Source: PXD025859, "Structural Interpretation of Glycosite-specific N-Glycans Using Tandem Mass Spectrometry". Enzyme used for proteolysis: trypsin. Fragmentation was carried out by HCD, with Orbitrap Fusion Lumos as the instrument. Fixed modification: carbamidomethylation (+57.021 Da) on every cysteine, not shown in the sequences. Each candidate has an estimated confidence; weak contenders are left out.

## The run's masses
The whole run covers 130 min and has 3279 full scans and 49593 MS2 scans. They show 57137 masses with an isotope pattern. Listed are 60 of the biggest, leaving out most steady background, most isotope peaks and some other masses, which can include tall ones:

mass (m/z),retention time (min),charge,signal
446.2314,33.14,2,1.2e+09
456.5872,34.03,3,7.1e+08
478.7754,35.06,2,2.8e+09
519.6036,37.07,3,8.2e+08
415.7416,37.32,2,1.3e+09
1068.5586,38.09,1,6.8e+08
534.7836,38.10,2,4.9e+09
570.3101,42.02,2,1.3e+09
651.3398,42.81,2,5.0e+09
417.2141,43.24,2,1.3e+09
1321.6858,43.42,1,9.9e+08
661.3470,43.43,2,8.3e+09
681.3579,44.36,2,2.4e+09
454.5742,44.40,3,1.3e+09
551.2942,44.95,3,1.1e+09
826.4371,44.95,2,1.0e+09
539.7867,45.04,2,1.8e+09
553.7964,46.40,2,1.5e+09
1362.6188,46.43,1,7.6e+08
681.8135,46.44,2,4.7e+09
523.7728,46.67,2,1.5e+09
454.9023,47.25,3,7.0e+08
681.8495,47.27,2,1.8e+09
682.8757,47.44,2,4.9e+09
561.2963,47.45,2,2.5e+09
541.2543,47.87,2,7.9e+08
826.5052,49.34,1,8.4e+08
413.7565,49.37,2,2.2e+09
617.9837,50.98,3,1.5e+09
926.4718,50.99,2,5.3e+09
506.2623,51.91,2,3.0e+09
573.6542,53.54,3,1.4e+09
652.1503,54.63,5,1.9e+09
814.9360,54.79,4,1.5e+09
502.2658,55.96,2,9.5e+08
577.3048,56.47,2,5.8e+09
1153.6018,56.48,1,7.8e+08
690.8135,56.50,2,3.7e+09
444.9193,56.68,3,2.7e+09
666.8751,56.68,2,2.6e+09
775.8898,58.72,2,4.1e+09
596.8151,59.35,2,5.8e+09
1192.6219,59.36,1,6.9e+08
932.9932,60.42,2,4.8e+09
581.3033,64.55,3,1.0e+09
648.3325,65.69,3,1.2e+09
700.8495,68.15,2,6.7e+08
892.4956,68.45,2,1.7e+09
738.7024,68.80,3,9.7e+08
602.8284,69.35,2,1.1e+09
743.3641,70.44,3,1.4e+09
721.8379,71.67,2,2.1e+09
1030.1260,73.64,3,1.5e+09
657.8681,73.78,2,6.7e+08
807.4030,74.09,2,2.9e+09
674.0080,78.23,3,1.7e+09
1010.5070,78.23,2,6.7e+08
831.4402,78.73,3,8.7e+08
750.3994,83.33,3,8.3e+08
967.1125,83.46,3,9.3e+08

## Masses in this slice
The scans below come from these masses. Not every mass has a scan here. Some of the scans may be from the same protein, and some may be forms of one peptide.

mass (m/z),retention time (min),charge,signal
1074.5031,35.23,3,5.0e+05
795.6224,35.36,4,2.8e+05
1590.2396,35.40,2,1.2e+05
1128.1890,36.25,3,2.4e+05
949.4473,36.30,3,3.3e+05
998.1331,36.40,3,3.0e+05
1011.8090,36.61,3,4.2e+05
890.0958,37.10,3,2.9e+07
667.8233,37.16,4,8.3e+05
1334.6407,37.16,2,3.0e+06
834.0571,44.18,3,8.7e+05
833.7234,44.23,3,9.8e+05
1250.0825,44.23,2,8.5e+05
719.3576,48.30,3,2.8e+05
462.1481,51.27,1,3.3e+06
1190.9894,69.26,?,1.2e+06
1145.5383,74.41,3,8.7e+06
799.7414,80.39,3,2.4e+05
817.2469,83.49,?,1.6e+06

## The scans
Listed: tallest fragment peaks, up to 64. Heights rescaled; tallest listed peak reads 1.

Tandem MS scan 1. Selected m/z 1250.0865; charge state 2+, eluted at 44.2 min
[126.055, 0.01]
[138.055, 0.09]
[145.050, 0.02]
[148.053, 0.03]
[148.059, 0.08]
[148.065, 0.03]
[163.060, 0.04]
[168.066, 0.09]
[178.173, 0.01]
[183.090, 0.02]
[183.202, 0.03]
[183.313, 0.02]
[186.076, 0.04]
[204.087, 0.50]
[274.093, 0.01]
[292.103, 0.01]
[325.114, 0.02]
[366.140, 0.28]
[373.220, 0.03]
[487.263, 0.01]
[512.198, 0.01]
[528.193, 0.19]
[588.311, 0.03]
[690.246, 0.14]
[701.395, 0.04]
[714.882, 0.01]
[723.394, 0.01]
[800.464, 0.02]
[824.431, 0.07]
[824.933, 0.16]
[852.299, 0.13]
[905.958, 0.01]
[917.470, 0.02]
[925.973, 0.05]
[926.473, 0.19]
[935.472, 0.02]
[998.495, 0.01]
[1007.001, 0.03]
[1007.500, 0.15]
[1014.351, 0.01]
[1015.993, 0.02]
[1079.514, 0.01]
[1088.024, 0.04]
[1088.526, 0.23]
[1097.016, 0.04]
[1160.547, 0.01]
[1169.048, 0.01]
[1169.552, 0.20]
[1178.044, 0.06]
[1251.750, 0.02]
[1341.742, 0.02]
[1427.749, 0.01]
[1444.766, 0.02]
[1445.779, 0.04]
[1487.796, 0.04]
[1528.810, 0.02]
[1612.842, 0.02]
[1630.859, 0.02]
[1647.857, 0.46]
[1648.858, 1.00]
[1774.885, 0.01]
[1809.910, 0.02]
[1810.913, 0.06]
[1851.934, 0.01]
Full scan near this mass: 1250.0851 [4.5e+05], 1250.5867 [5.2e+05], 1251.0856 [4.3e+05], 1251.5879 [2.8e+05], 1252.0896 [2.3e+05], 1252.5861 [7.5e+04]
Peak annotations: 373.220 is y3 +PTR | 487.263 is y4 +N | 588.311 is y5 +T | 701.395 is y6 +I | 800.464 is y7 +V | 138.055 is HexNAc fragment | 168.066 is HexNAc-2H2O | 186.076 is HexNAc-H2O | 204.087 is HexNAc | 366.140 is HexHexNAc | 528.193 is Hex2HexNAc | 824.431 is Y1 2+ | 925.973 is Y2 2+ | 1007.001 is Y3 2+ | 1088.024 is Y4 2+ | 1169.048 is Y5 2+ | 1444.766 is Y0 | 1647.857 is Y1 | 1445.779 is Y0 13C
Assignment: ANSTGTLVITNPTR plus an N-glycan near 1054 Da; its composition is open, probability 90%
From: Contactin-1 (Cntn1, P12960)

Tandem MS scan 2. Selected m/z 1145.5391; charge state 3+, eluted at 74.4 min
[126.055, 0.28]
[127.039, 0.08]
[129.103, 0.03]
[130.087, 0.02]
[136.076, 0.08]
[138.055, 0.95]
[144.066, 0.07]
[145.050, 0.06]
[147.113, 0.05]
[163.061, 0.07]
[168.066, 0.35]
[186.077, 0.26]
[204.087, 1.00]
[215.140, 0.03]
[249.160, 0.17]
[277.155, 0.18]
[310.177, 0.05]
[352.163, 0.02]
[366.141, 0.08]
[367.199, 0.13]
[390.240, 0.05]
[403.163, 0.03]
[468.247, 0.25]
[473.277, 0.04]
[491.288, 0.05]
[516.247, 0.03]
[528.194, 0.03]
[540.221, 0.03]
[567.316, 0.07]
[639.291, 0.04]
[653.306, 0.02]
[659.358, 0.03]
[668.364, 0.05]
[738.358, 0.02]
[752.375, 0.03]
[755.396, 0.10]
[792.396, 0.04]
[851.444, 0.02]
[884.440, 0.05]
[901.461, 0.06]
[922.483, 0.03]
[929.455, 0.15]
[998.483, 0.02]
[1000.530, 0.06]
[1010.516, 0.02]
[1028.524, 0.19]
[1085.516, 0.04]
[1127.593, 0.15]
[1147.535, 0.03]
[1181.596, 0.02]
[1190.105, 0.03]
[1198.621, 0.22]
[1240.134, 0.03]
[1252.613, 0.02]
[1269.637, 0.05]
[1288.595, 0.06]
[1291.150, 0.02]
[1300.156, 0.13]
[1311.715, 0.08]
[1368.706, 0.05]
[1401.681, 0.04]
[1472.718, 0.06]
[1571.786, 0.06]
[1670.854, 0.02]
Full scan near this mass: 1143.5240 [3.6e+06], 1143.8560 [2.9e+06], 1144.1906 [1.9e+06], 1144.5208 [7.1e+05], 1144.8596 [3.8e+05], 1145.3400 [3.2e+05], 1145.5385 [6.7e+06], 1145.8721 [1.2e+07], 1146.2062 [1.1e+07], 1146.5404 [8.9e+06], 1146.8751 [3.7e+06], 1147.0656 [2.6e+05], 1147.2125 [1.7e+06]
Peak annotations: none made
Assignment: no peptide assigned

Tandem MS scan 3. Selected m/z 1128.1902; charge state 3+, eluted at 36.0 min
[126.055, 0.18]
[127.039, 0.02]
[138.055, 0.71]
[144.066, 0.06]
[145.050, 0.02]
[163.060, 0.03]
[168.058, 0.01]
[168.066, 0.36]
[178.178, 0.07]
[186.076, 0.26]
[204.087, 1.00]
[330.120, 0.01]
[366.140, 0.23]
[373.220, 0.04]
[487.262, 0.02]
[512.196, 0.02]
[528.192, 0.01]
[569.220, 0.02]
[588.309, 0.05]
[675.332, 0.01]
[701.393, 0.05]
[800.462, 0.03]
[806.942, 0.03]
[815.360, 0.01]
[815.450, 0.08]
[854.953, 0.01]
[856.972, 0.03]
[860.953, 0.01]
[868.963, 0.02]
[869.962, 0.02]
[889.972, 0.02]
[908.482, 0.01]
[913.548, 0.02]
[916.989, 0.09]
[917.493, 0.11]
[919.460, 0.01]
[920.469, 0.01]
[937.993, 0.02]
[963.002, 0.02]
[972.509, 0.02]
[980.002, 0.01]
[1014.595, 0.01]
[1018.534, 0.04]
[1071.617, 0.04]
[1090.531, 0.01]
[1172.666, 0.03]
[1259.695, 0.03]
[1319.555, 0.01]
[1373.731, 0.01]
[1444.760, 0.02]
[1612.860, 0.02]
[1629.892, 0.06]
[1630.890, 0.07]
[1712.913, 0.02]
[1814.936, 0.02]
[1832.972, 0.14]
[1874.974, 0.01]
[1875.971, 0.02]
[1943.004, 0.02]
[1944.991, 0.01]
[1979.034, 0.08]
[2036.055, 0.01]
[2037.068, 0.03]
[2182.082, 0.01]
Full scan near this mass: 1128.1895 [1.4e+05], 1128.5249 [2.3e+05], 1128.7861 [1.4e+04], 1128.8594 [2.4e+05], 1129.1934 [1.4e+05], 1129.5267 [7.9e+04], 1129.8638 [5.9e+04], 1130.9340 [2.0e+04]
Peak annotations: 373.220 is y3 +PTR | 487.262 is y4 +N | 588.309 is y5 +T | 701.393 is y6 +I | 800.462 is y7 +V | 913.548 is y8 +L | 1014.595 is y9 +T | 1071.617 is y10 +G | 1172.666 is y11 +T | 1259.695 is y12 +S | 1373.731 is y13 +N | 1444.760 is y14 +A | 138.055 is HexNAc fragment | 144.066 is HexNAc fragment | 168.066 is HexNAc-2H2O | 186.076 is HexNAc-H2O | 204.087 is HexNAc | 366.140 is HexHexNAc | 512.196 is HexHexNAcFuc | 528.192 is Hex2HexNAc | 815.450 is Y0 2+ | 916.989 is Y1 2+ | 1018.534 is Y2 2+ | 1629.892 is Y0 | 1832.972 is Y1 | 1979.034 is Y1+Fuc | 2036.055 is Y2 | 917.493 is Y1 2+ 13C | 1630.890 is Y0 13C | 2037.068 is Y2 13C
Assignment: GKANSTGTLVITNPTR with an N-glycan of about 1753 Da, composition not settled, probability 90%
From: Contactin-1 (Cntn1, P12960)

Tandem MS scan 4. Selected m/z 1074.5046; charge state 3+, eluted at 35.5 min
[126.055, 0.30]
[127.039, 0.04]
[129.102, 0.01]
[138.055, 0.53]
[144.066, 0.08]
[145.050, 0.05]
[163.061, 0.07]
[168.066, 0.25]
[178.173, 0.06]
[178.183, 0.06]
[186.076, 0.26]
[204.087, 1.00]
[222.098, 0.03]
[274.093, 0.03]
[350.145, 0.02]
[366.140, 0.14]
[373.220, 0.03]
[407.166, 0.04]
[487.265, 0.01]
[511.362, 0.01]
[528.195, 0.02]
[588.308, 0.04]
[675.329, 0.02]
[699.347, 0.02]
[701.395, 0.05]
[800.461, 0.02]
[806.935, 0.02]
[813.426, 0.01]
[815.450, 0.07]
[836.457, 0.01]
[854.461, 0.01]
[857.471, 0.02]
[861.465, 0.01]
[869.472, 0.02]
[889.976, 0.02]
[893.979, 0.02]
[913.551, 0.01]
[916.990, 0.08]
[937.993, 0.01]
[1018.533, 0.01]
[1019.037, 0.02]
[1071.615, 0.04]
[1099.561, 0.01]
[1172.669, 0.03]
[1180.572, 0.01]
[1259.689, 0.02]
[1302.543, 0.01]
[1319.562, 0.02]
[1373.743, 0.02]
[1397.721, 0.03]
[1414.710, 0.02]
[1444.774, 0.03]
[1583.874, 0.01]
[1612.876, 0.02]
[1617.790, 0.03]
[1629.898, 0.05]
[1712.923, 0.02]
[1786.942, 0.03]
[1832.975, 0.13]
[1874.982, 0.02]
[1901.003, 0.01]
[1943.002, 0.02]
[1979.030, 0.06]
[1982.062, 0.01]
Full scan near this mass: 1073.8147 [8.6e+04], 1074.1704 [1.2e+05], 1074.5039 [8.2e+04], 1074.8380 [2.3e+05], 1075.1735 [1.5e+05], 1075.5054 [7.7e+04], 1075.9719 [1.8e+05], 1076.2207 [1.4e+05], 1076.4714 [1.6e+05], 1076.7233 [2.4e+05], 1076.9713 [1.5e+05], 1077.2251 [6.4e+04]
Peak annotations: 373.220 is y3 +PTR | 487.265 is y4 +N | 588.308 is y5 +T | 701.395 is y6 +I | 800.461 is y7 +V | 913.551 is y8 +L | 1071.615 is y10 +GT | 1172.669 is y11 +T | 1259.689 is y12 +S | 1373.743 is y13 +N | 1444.774 is y14 +A | 699.347 is b8-H2O | 813.426 is b9-NH3 | 138.055 is HexNAc fragment | 144.066 is HexNAc fragment | 168.066 is HexNAc-2H2O | 186.076 is HexNAc-H2O | 204.087 is HexNAc | 366.140 is HexHexNAc | 528.195 is Hex2HexNAc | 815.450 is Y0 2+ | 916.990 is Y1 2+ | 1018.533 is Y2 2+ | 1099.561 is Y3 2+ | 1180.572 is Y4 2+ | 1629.898 is Y0 | 1832.975 is Y1 | 1979.030 is Y1+Fuc | 1019.037 is Y2 2+ 13C
Assignment: GKANSTGTLVITNPTR carrying about 1591 Da of N-glycan of unsettled composition, taking the precursor as the M+1 isotope peak, probability 90%
From: Contactin-1 (Cntn1, P12960)

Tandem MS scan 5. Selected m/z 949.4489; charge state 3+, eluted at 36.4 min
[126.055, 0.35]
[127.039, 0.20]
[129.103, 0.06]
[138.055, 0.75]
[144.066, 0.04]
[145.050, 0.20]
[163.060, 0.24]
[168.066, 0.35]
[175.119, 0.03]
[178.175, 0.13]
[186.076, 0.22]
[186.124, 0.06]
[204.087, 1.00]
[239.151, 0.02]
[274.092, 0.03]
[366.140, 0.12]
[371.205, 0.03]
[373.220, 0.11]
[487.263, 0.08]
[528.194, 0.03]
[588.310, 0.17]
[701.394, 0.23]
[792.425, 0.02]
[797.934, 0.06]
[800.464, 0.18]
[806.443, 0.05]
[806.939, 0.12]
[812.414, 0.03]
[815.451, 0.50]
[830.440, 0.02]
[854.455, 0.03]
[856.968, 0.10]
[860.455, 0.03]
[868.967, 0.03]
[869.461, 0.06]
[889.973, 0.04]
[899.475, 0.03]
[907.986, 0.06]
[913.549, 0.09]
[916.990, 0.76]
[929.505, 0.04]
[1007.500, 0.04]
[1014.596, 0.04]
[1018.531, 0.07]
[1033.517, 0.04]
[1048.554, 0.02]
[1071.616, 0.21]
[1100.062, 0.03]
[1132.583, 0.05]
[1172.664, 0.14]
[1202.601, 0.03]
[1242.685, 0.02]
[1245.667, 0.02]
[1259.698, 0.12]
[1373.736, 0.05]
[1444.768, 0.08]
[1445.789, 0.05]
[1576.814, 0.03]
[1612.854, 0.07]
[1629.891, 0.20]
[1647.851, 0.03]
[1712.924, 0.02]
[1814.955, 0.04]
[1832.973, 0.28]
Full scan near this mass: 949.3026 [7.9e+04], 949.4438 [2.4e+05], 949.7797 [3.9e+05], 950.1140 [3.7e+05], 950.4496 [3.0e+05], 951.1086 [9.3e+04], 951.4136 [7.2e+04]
Peak annotations: 175.119 is y1 +R | 373.220 is y3 +PT | 487.263 is y4 +N | 588.310 is y5 +T | 701.394 is y6 +I | 800.464 is y7 +V | 913.549 is y8 +L | 1014.596 is y9 +T | 1071.616 is y10 +G | 1172.664 is y11 +T | 1259.698 is y12 +S | 1373.736 is y13 +N | 1444.768 is y14 +A | 186.124 is b2 +GK | 371.205 is b4 +AN | 830.440 is b9 | 929.505 is b10 +V | 239.151 is b3-H2O | 138.055 is HexNAc fragment | 144.066 is HexNAc fragment | 168.066 is HexNAc-2H2O | 186.076 is HexNAc-H2O | 204.087 is HexNAc | 366.140 is HexHexNAc | 528.194 is Hex2HexNAc | 815.451 is Y0 2+ | 916.990 is Y1 2+ | 1018.531 is Y2 2+ | 1629.891 is Y0 | 1832.973 is Y1
Assignment: GKAN[Glycan:HexNAc2Hex5]STGTLVITNPTR, probability 90%
From: Contactin-1 (Cntn1, P12960)

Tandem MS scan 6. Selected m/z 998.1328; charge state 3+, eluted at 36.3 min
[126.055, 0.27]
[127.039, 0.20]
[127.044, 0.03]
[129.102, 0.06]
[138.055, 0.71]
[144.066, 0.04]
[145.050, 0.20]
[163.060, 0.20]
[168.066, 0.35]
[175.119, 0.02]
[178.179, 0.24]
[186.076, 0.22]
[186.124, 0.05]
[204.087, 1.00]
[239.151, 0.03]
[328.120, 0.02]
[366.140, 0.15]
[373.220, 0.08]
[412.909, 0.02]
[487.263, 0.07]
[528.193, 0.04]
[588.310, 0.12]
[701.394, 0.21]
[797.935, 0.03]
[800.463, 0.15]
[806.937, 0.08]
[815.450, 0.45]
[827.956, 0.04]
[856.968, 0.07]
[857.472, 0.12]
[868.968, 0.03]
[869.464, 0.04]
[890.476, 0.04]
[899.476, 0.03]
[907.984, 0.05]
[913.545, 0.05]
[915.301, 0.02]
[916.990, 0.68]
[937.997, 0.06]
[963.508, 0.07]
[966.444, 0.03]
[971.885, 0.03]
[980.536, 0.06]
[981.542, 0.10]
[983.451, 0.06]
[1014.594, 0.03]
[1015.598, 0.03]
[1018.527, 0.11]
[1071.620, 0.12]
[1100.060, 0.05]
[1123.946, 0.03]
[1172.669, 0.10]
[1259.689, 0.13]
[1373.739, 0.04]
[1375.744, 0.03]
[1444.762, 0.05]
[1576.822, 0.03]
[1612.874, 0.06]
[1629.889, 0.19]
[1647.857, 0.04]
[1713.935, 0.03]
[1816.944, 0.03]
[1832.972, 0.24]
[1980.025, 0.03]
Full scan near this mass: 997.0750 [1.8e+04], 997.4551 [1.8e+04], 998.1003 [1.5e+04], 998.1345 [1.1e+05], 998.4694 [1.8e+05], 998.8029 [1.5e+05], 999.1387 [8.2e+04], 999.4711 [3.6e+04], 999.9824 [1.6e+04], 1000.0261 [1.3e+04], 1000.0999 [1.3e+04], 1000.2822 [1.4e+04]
Peak annotations: 175.119 is y1 +R | 373.220 is y3 +PT | 487.263 is y4 +N | 588.310 is y5 +T | 701.394 is y6 +I | 800.463 is y7 +V | 913.545 is y8 +L | 1014.594 is y9 +T | 1071.620 is y10 +G | 1172.669 is y11 +T | 1259.689 is y12 +S | 1373.739 is y13 +N | 186.124 is b2 +GK | 239.151 is b3-H2O | 138.055 is HexNAc fragment | 144.066 is HexNAc fragment | 168.066 is HexNAc-2H2O | 186.076 is HexNAc-H2O | 204.087 is HexNAc | 366.140 is HexHexNAc | 528.193 is Hex2HexNAc | 815.450 is Y0 2+ | 916.990 is Y1 2+ | 1018.527 is Y2 2+ | 1629.889 is Y0 | 1832.972 is Y1 | 1015.598 is y9 13C
Assignment: GKANSTGTLVITNPTR carrying about 1362 Da of N-glycan of unsettled composition, probability 90%
From: Contactin-1 (Cntn1, P12960)

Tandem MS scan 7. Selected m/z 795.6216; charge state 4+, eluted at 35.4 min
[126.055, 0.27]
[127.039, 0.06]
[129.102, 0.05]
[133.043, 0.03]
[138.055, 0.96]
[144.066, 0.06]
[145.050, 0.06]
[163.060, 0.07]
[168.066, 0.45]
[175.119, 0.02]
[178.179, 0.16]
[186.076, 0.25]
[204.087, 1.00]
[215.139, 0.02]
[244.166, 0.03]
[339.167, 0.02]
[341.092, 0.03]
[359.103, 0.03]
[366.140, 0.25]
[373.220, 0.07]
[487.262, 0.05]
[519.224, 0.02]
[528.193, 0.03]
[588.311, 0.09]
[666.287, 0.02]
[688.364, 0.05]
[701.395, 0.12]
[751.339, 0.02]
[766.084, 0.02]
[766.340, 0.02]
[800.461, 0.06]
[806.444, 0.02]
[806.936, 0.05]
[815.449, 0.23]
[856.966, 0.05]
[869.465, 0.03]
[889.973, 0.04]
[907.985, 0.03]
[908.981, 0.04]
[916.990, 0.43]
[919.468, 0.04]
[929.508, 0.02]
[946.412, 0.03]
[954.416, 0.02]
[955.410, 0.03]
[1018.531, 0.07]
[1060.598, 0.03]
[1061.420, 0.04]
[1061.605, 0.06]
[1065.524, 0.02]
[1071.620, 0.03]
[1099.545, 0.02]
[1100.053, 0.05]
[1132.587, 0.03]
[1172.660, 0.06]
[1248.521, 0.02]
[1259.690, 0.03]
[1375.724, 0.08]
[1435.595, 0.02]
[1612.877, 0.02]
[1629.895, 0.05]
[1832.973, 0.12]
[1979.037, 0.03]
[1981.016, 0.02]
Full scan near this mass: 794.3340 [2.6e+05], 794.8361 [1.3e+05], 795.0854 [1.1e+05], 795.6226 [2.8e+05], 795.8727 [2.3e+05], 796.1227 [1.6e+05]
Peak annotations: 175.119 is y1 +R | 373.220 is y3 +PT | 487.262 is y4 +N | 588.311 is y5 +T | 701.395 is y6 +I | 800.461 is y7 +V | 1071.620 is y10 +GTL | 1172.660 is y11 +T | 1259.690 is y12 +S | 929.508 is b10 | 138.055 is HexNAc fragment | 144.066 is HexNAc fragment | 168.066 is HexNAc-2H2O | 186.076 is HexNAc-H2O | 204.087 is HexNAc | 366.140 is HexHexNAc | 528.193 is Hex2HexNAc | 815.449 is Y0 2+ | 916.990 is Y1 2+ | 1018.531 is Y2 2+ | 1099.545 is Y3 2+ | 1629.895 is Y0 | 1832.973 is Y1 | 1979.037 is Y1+Fuc | 215.139 is int. TL
Assignment: GKANSTGTLVITNPTR plus an N-glycan near 1550 Da; its composition is open, probability 90%
From: Contactin-1 (Cntn1, P12960)

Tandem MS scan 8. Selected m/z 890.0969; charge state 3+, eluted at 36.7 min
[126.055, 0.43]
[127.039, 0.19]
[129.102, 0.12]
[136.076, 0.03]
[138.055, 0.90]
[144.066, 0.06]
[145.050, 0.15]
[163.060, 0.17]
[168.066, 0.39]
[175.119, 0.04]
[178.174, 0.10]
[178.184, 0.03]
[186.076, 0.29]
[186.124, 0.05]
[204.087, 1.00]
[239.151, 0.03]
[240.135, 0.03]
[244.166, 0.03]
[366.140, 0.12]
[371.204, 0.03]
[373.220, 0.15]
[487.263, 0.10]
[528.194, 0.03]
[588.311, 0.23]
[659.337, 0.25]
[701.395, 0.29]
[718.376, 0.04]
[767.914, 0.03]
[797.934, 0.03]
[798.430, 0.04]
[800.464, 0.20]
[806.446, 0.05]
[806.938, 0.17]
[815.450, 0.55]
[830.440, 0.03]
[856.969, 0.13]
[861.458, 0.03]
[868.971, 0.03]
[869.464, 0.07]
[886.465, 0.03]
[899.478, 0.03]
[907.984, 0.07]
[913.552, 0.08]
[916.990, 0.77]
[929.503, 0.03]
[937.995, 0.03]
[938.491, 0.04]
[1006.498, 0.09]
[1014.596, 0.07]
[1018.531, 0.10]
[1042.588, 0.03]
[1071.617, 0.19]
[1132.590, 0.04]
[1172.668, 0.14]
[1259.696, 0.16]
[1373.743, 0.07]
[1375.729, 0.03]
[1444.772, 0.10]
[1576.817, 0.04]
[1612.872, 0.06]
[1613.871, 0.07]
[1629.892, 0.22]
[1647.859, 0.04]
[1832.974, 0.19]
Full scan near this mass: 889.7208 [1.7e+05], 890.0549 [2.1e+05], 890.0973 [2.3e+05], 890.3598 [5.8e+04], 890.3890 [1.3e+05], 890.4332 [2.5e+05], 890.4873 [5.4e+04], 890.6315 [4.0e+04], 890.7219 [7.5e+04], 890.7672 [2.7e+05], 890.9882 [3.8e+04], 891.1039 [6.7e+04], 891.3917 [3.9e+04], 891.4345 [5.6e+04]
Peak annotations: 175.119 is y1 +R | 373.220 is y3 +PT | 487.263 is y4 +N | 588.311 is y5 +T | 701.395 is y6 +I | 800.464 is y7 +V | 913.552 is y8 +L | 1014.596 is y9 +T | 1071.617 is y10 +G | 1172.668 is y11 +T | 1259.696 is y12 +S | 1373.743 is y13 +N | 1444.772 is y14 +A | 186.124 is b2 +GK | 371.204 is b4 +AN | 830.440 is b9 | 929.503 is b10 +V | 1042.588 is b11 +I | 239.151 is b3-H2O | 240.135 is b3-NH3 | 138.055 is HexNAc fragment | 144.066 is HexNAc fragment | 168.066 is HexNAc-2H2O | 186.076 is HexNAc-H2O | 204.087 is HexNAc | 366.140 is HexHexNAc | 528.194 is Hex2HexNAc | 815.450 is Y0 2+ | 916.990 is Y1 2+ | 1018.531 is Y2 2+ | 1629.892 is Y0 | 1832.974 is Y1
Assignment: GKANSTGTLVITNPTR with an N-glycan of about 1038 Da, composition not settled, probability 90%
From: Contactin-1 (Cntn1, P12960)

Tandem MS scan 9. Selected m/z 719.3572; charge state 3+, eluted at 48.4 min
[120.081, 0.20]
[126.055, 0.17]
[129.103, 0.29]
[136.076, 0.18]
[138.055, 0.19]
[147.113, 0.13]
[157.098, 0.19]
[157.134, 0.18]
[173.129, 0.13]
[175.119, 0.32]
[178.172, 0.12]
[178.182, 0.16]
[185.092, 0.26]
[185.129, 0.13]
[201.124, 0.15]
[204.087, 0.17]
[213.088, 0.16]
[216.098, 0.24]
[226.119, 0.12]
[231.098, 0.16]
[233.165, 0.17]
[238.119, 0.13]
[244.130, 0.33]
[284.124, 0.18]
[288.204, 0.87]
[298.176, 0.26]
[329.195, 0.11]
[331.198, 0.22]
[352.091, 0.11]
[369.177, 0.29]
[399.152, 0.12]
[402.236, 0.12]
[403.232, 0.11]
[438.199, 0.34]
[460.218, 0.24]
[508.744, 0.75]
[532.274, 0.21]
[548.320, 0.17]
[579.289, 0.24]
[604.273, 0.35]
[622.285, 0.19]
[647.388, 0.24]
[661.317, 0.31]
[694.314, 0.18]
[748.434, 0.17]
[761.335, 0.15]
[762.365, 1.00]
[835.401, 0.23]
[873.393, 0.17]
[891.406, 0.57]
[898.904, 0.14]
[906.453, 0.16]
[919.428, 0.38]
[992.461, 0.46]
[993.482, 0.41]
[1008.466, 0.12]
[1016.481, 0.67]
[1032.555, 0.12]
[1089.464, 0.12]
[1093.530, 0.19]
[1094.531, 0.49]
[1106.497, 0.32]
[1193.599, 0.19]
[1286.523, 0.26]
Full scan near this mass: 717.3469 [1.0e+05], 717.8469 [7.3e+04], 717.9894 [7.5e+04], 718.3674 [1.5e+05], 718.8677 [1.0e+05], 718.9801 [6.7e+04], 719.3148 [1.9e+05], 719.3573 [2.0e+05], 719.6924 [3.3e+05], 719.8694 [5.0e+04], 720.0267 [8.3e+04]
Peak annotations: 175.119 is y1 +R | 288.204 is y2 +L | 403.232 is y3 +D | 532.274 is y4 +E | 661.317 is y5 +E | 762.365 is y6 +T | 891.406 is y7 +E | 992.461 is y8 +T | 1106.497 is y9 +N | 185.092 is b2 +SP | 298.176 is b3 +L | 548.320 is b5 +IH | 647.388 is b6 +V | 748.434 is b7 +T | 1089.464 is y9-NH3 | 1032.555 is b10-H2O | 157.098 is a2
Assignment: SPLIHVTSSQNTETEEDLR, probability 99%
From: G protein-regulated inducer of neurite outgrowth 3 (Gprin3, Q8BWS5)

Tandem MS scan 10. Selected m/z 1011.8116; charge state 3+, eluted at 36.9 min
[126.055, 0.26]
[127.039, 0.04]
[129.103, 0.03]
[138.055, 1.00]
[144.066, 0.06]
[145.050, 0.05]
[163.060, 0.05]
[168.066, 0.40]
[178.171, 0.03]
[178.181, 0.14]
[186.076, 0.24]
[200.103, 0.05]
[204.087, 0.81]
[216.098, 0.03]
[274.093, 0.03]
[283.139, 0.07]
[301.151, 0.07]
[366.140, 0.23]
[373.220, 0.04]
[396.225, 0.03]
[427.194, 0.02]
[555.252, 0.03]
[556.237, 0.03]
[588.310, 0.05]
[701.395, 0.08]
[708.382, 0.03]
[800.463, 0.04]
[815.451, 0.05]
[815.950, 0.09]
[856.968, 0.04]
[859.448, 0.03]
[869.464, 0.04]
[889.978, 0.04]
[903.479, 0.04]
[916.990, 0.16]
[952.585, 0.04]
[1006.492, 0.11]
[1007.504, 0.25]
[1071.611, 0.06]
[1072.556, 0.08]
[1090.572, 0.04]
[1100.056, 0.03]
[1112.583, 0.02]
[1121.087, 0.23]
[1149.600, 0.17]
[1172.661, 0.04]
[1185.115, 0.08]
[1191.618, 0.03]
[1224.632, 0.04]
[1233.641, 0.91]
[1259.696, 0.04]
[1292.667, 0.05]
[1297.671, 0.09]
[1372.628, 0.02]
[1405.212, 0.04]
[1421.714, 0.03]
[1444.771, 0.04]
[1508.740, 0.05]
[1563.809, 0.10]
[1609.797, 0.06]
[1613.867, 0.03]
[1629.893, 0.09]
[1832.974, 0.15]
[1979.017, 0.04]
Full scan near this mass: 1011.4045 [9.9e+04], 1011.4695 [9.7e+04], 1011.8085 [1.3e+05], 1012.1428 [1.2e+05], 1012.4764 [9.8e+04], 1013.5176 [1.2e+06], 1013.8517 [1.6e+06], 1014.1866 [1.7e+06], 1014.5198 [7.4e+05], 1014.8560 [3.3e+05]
Peak annotations: 373.220 is y3 +PTR | 588.310 is y5 +TN | 701.395 is y6 +I | 800.463 is y7 +V | 1071.611 is y10 +GTL | 1172.661 is y11 +T | 1259.696 is y12 +S | 1444.771 is y14 +AN | 138.055 is HexNAc fragment | 144.066 is HexNAc fragment | 168.066 is HexNAc-2H2O | 186.076 is HexNAc-H2O | 204.087 is HexNAc | 366.140 is HexHexNAc | 815.451 is Y0 2+ | 916.990 is Y1 2+ | 1629.893 is Y0 | 1832.974 is Y1 | 1979.017 is Y1+Fuc | 216.098 is int. TN | 815.950 is Y0 2+ 13C
Assignment: GKAN[Glycan:HexNAc3Hex4Fuc1]STGTLVITNPTR, probability 90%
From: Contactin-1 (Cntn1, P12960)

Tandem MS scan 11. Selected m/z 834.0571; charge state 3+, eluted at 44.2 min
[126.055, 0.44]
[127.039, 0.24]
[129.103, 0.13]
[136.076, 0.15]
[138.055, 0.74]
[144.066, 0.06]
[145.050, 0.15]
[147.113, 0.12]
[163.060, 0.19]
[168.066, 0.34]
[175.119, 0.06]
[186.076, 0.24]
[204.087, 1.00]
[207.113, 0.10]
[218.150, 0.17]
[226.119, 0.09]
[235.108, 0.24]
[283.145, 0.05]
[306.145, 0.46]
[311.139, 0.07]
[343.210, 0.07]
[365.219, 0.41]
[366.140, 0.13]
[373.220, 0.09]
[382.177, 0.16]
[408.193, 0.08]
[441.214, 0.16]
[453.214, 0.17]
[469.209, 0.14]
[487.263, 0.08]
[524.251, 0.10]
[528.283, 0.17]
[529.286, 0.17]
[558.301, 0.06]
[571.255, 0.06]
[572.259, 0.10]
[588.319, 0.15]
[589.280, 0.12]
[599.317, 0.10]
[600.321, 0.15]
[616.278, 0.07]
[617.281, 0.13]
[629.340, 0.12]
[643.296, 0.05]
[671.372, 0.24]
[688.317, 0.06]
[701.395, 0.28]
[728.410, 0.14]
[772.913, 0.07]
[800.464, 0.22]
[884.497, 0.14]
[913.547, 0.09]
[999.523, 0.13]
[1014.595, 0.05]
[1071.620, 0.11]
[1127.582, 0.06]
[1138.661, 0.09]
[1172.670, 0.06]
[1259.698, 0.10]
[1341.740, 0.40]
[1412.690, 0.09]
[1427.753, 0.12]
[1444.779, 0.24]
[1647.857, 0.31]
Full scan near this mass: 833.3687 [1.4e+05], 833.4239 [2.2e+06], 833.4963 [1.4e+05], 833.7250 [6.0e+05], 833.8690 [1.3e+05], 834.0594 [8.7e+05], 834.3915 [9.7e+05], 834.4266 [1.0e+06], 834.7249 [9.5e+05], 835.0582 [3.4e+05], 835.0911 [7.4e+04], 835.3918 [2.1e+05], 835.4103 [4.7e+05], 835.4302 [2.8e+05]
Peak annotations: 175.119 is y1 +R | 373.220 is y3 +PT | 487.263 is y4 +N | 701.395 is y6 +IT | 800.464 is y7 +V | 913.547 is y8 +L | 1014.595 is y9 +T | 1071.620 is y10 +G | 1172.670 is y11 +T | 1259.698 is y12 +S | 138.055 is HexNAc fragment | 144.066 is HexNAc fragment | 168.066 is HexNAc-2H2O | 186.076 is HexNAc-H2O | 204.087 is HexNAc | 366.140 is HexHexNAc | 1444.779 is Y0 | 1647.857 is Y1
Assignment: AN[Glycan:HexNAc2Hex4]STGTLVITNPTR isolated at M+1, probability 90%
From: Contactin-1 (Cntn1, P12960)

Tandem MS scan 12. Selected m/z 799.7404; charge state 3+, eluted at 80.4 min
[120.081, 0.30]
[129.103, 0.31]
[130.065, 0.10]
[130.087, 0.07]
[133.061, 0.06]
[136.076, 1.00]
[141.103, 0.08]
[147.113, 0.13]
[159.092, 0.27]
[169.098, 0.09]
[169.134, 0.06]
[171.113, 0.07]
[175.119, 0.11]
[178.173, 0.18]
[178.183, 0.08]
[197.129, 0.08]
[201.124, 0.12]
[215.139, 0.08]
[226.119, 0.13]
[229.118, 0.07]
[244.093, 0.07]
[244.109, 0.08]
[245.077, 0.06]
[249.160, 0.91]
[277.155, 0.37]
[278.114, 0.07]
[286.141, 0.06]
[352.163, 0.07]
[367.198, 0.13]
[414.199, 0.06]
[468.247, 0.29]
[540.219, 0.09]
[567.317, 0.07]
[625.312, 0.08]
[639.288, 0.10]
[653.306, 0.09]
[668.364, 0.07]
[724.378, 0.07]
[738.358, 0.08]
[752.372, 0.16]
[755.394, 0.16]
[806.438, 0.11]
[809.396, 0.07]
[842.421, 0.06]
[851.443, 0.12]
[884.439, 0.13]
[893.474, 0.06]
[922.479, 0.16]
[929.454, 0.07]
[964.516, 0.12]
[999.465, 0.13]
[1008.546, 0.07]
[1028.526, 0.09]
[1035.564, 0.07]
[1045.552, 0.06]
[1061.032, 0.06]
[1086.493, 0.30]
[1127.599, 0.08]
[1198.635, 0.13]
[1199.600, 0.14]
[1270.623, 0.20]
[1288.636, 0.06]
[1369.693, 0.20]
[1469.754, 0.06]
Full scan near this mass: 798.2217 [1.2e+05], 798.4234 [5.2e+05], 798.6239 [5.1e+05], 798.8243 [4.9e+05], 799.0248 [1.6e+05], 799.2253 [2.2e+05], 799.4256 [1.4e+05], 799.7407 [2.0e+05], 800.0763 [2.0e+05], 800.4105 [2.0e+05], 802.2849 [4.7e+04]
Peak annotations: 147.113 is y1 +K | 367.198 is y3 +GY | 468.247 is y4 +T | 567.317 is y5 +V | 668.364 is y6 +T | 755.394 is y7 +S | 884.439 is y8 +E | 999.465 is y9 +N[Deamidated] | 1086.493 is y10 +S | 1270.623 is y12 +AL | 1369.693 is y13 +V | 1061.032 is y19 2+ | 277.155 is b2 +YI | 929.454 is b7 | 1028.526 is b8 +V | 1127.599 is b9 +V | 1198.635 is b10 +A | 129.103 is y1-H2O | 130.087 is y1-NH3 | 249.160 is a2 | 171.113 is int. VA | 197.129 is int. IT-H2O | 201.124 is int. LS | 215.139 is int. IT | 245.077 is int. N[Deamidated]E | 352.163 is int. DHV | 540.219 is int. TWDH | 136.076 is imm Y | 159.092 is imm W
Assignment: YIITWDHVVALSN[Deamidated]ESTVTGYK, probability 99%
From: Contactin-1 (Cntn1, P12960)

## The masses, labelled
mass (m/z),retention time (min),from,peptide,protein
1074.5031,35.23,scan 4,"GKANSTGTLVITNPTR plus an N-glycan near 1591 Da; its composition is open, taking the precursor as the M+1 isotope peak",Cntn1
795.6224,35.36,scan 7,GKANSTGTLVITNPTR plus an N-glycan near 1550 Da; its composition is open,Cntn1
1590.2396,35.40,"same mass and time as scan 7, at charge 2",GKANSTGTLVITNPTR plus an N-glycan near 1550 Da; its composition is open,Cntn1
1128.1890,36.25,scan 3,"GKANSTGTLVITNPTR, glycosylated (about 1753 Da of glycan, composition uncertain)",Cntn1
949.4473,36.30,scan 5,GKAN[Glycan:HexNAc2Hex5]STGTLVITNPTR,Cntn1
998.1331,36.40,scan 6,"GKANSTGTLVITNPTR, glycosylated (about 1362 Da of glycan, composition uncertain)",Cntn1
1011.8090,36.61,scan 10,GKAN[Glycan:HexNAc3Hex4Fuc1]STGTLVITNPTR,Cntn1
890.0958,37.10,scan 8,"GKANSTGTLVITNPTR with an N-glycan of about 1038 Da, composition not settled",Cntn1
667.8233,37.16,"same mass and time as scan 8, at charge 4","GKANSTGTLVITNPTR, glycosylated (about 1038 Da of glycan, composition uncertain)",Cntn1
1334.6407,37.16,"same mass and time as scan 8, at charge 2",GKANSTGTLVITNPTR plus an N-glycan near 1038 Da; its composition is open,Cntn1
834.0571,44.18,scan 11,AN[Glycan:HexNAc2Hex4]STGTLVITNPTR isolated at M+1,Cntn1
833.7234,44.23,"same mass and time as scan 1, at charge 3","ANSTGTLVITNPTR with an N-glycan of about 1054 Da, composition not settled",Cntn1
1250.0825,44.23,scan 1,"ANSTGTLVITNPTR, glycosylated (about 1054 Da of glycan, composition uncertain)",Cntn1
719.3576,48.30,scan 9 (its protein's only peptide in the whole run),SPLIHVTSSQNTETEEDLR,Gprin3 (rests on one peptide)
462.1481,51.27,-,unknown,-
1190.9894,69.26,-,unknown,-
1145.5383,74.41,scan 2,unknown,-
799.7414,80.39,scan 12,YIITWDHVVALSN[Deamidated]ESTVTGYK,Cntn1
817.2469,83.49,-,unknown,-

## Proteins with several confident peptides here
- Scans 1, 3, 4, 5, 6, 7, 8, 10, 11 and 12: 3 peptides of Contactin-1 (Cntn1, P12960). These scans cover residues 491-506 and 923-943 of its 1020 residues.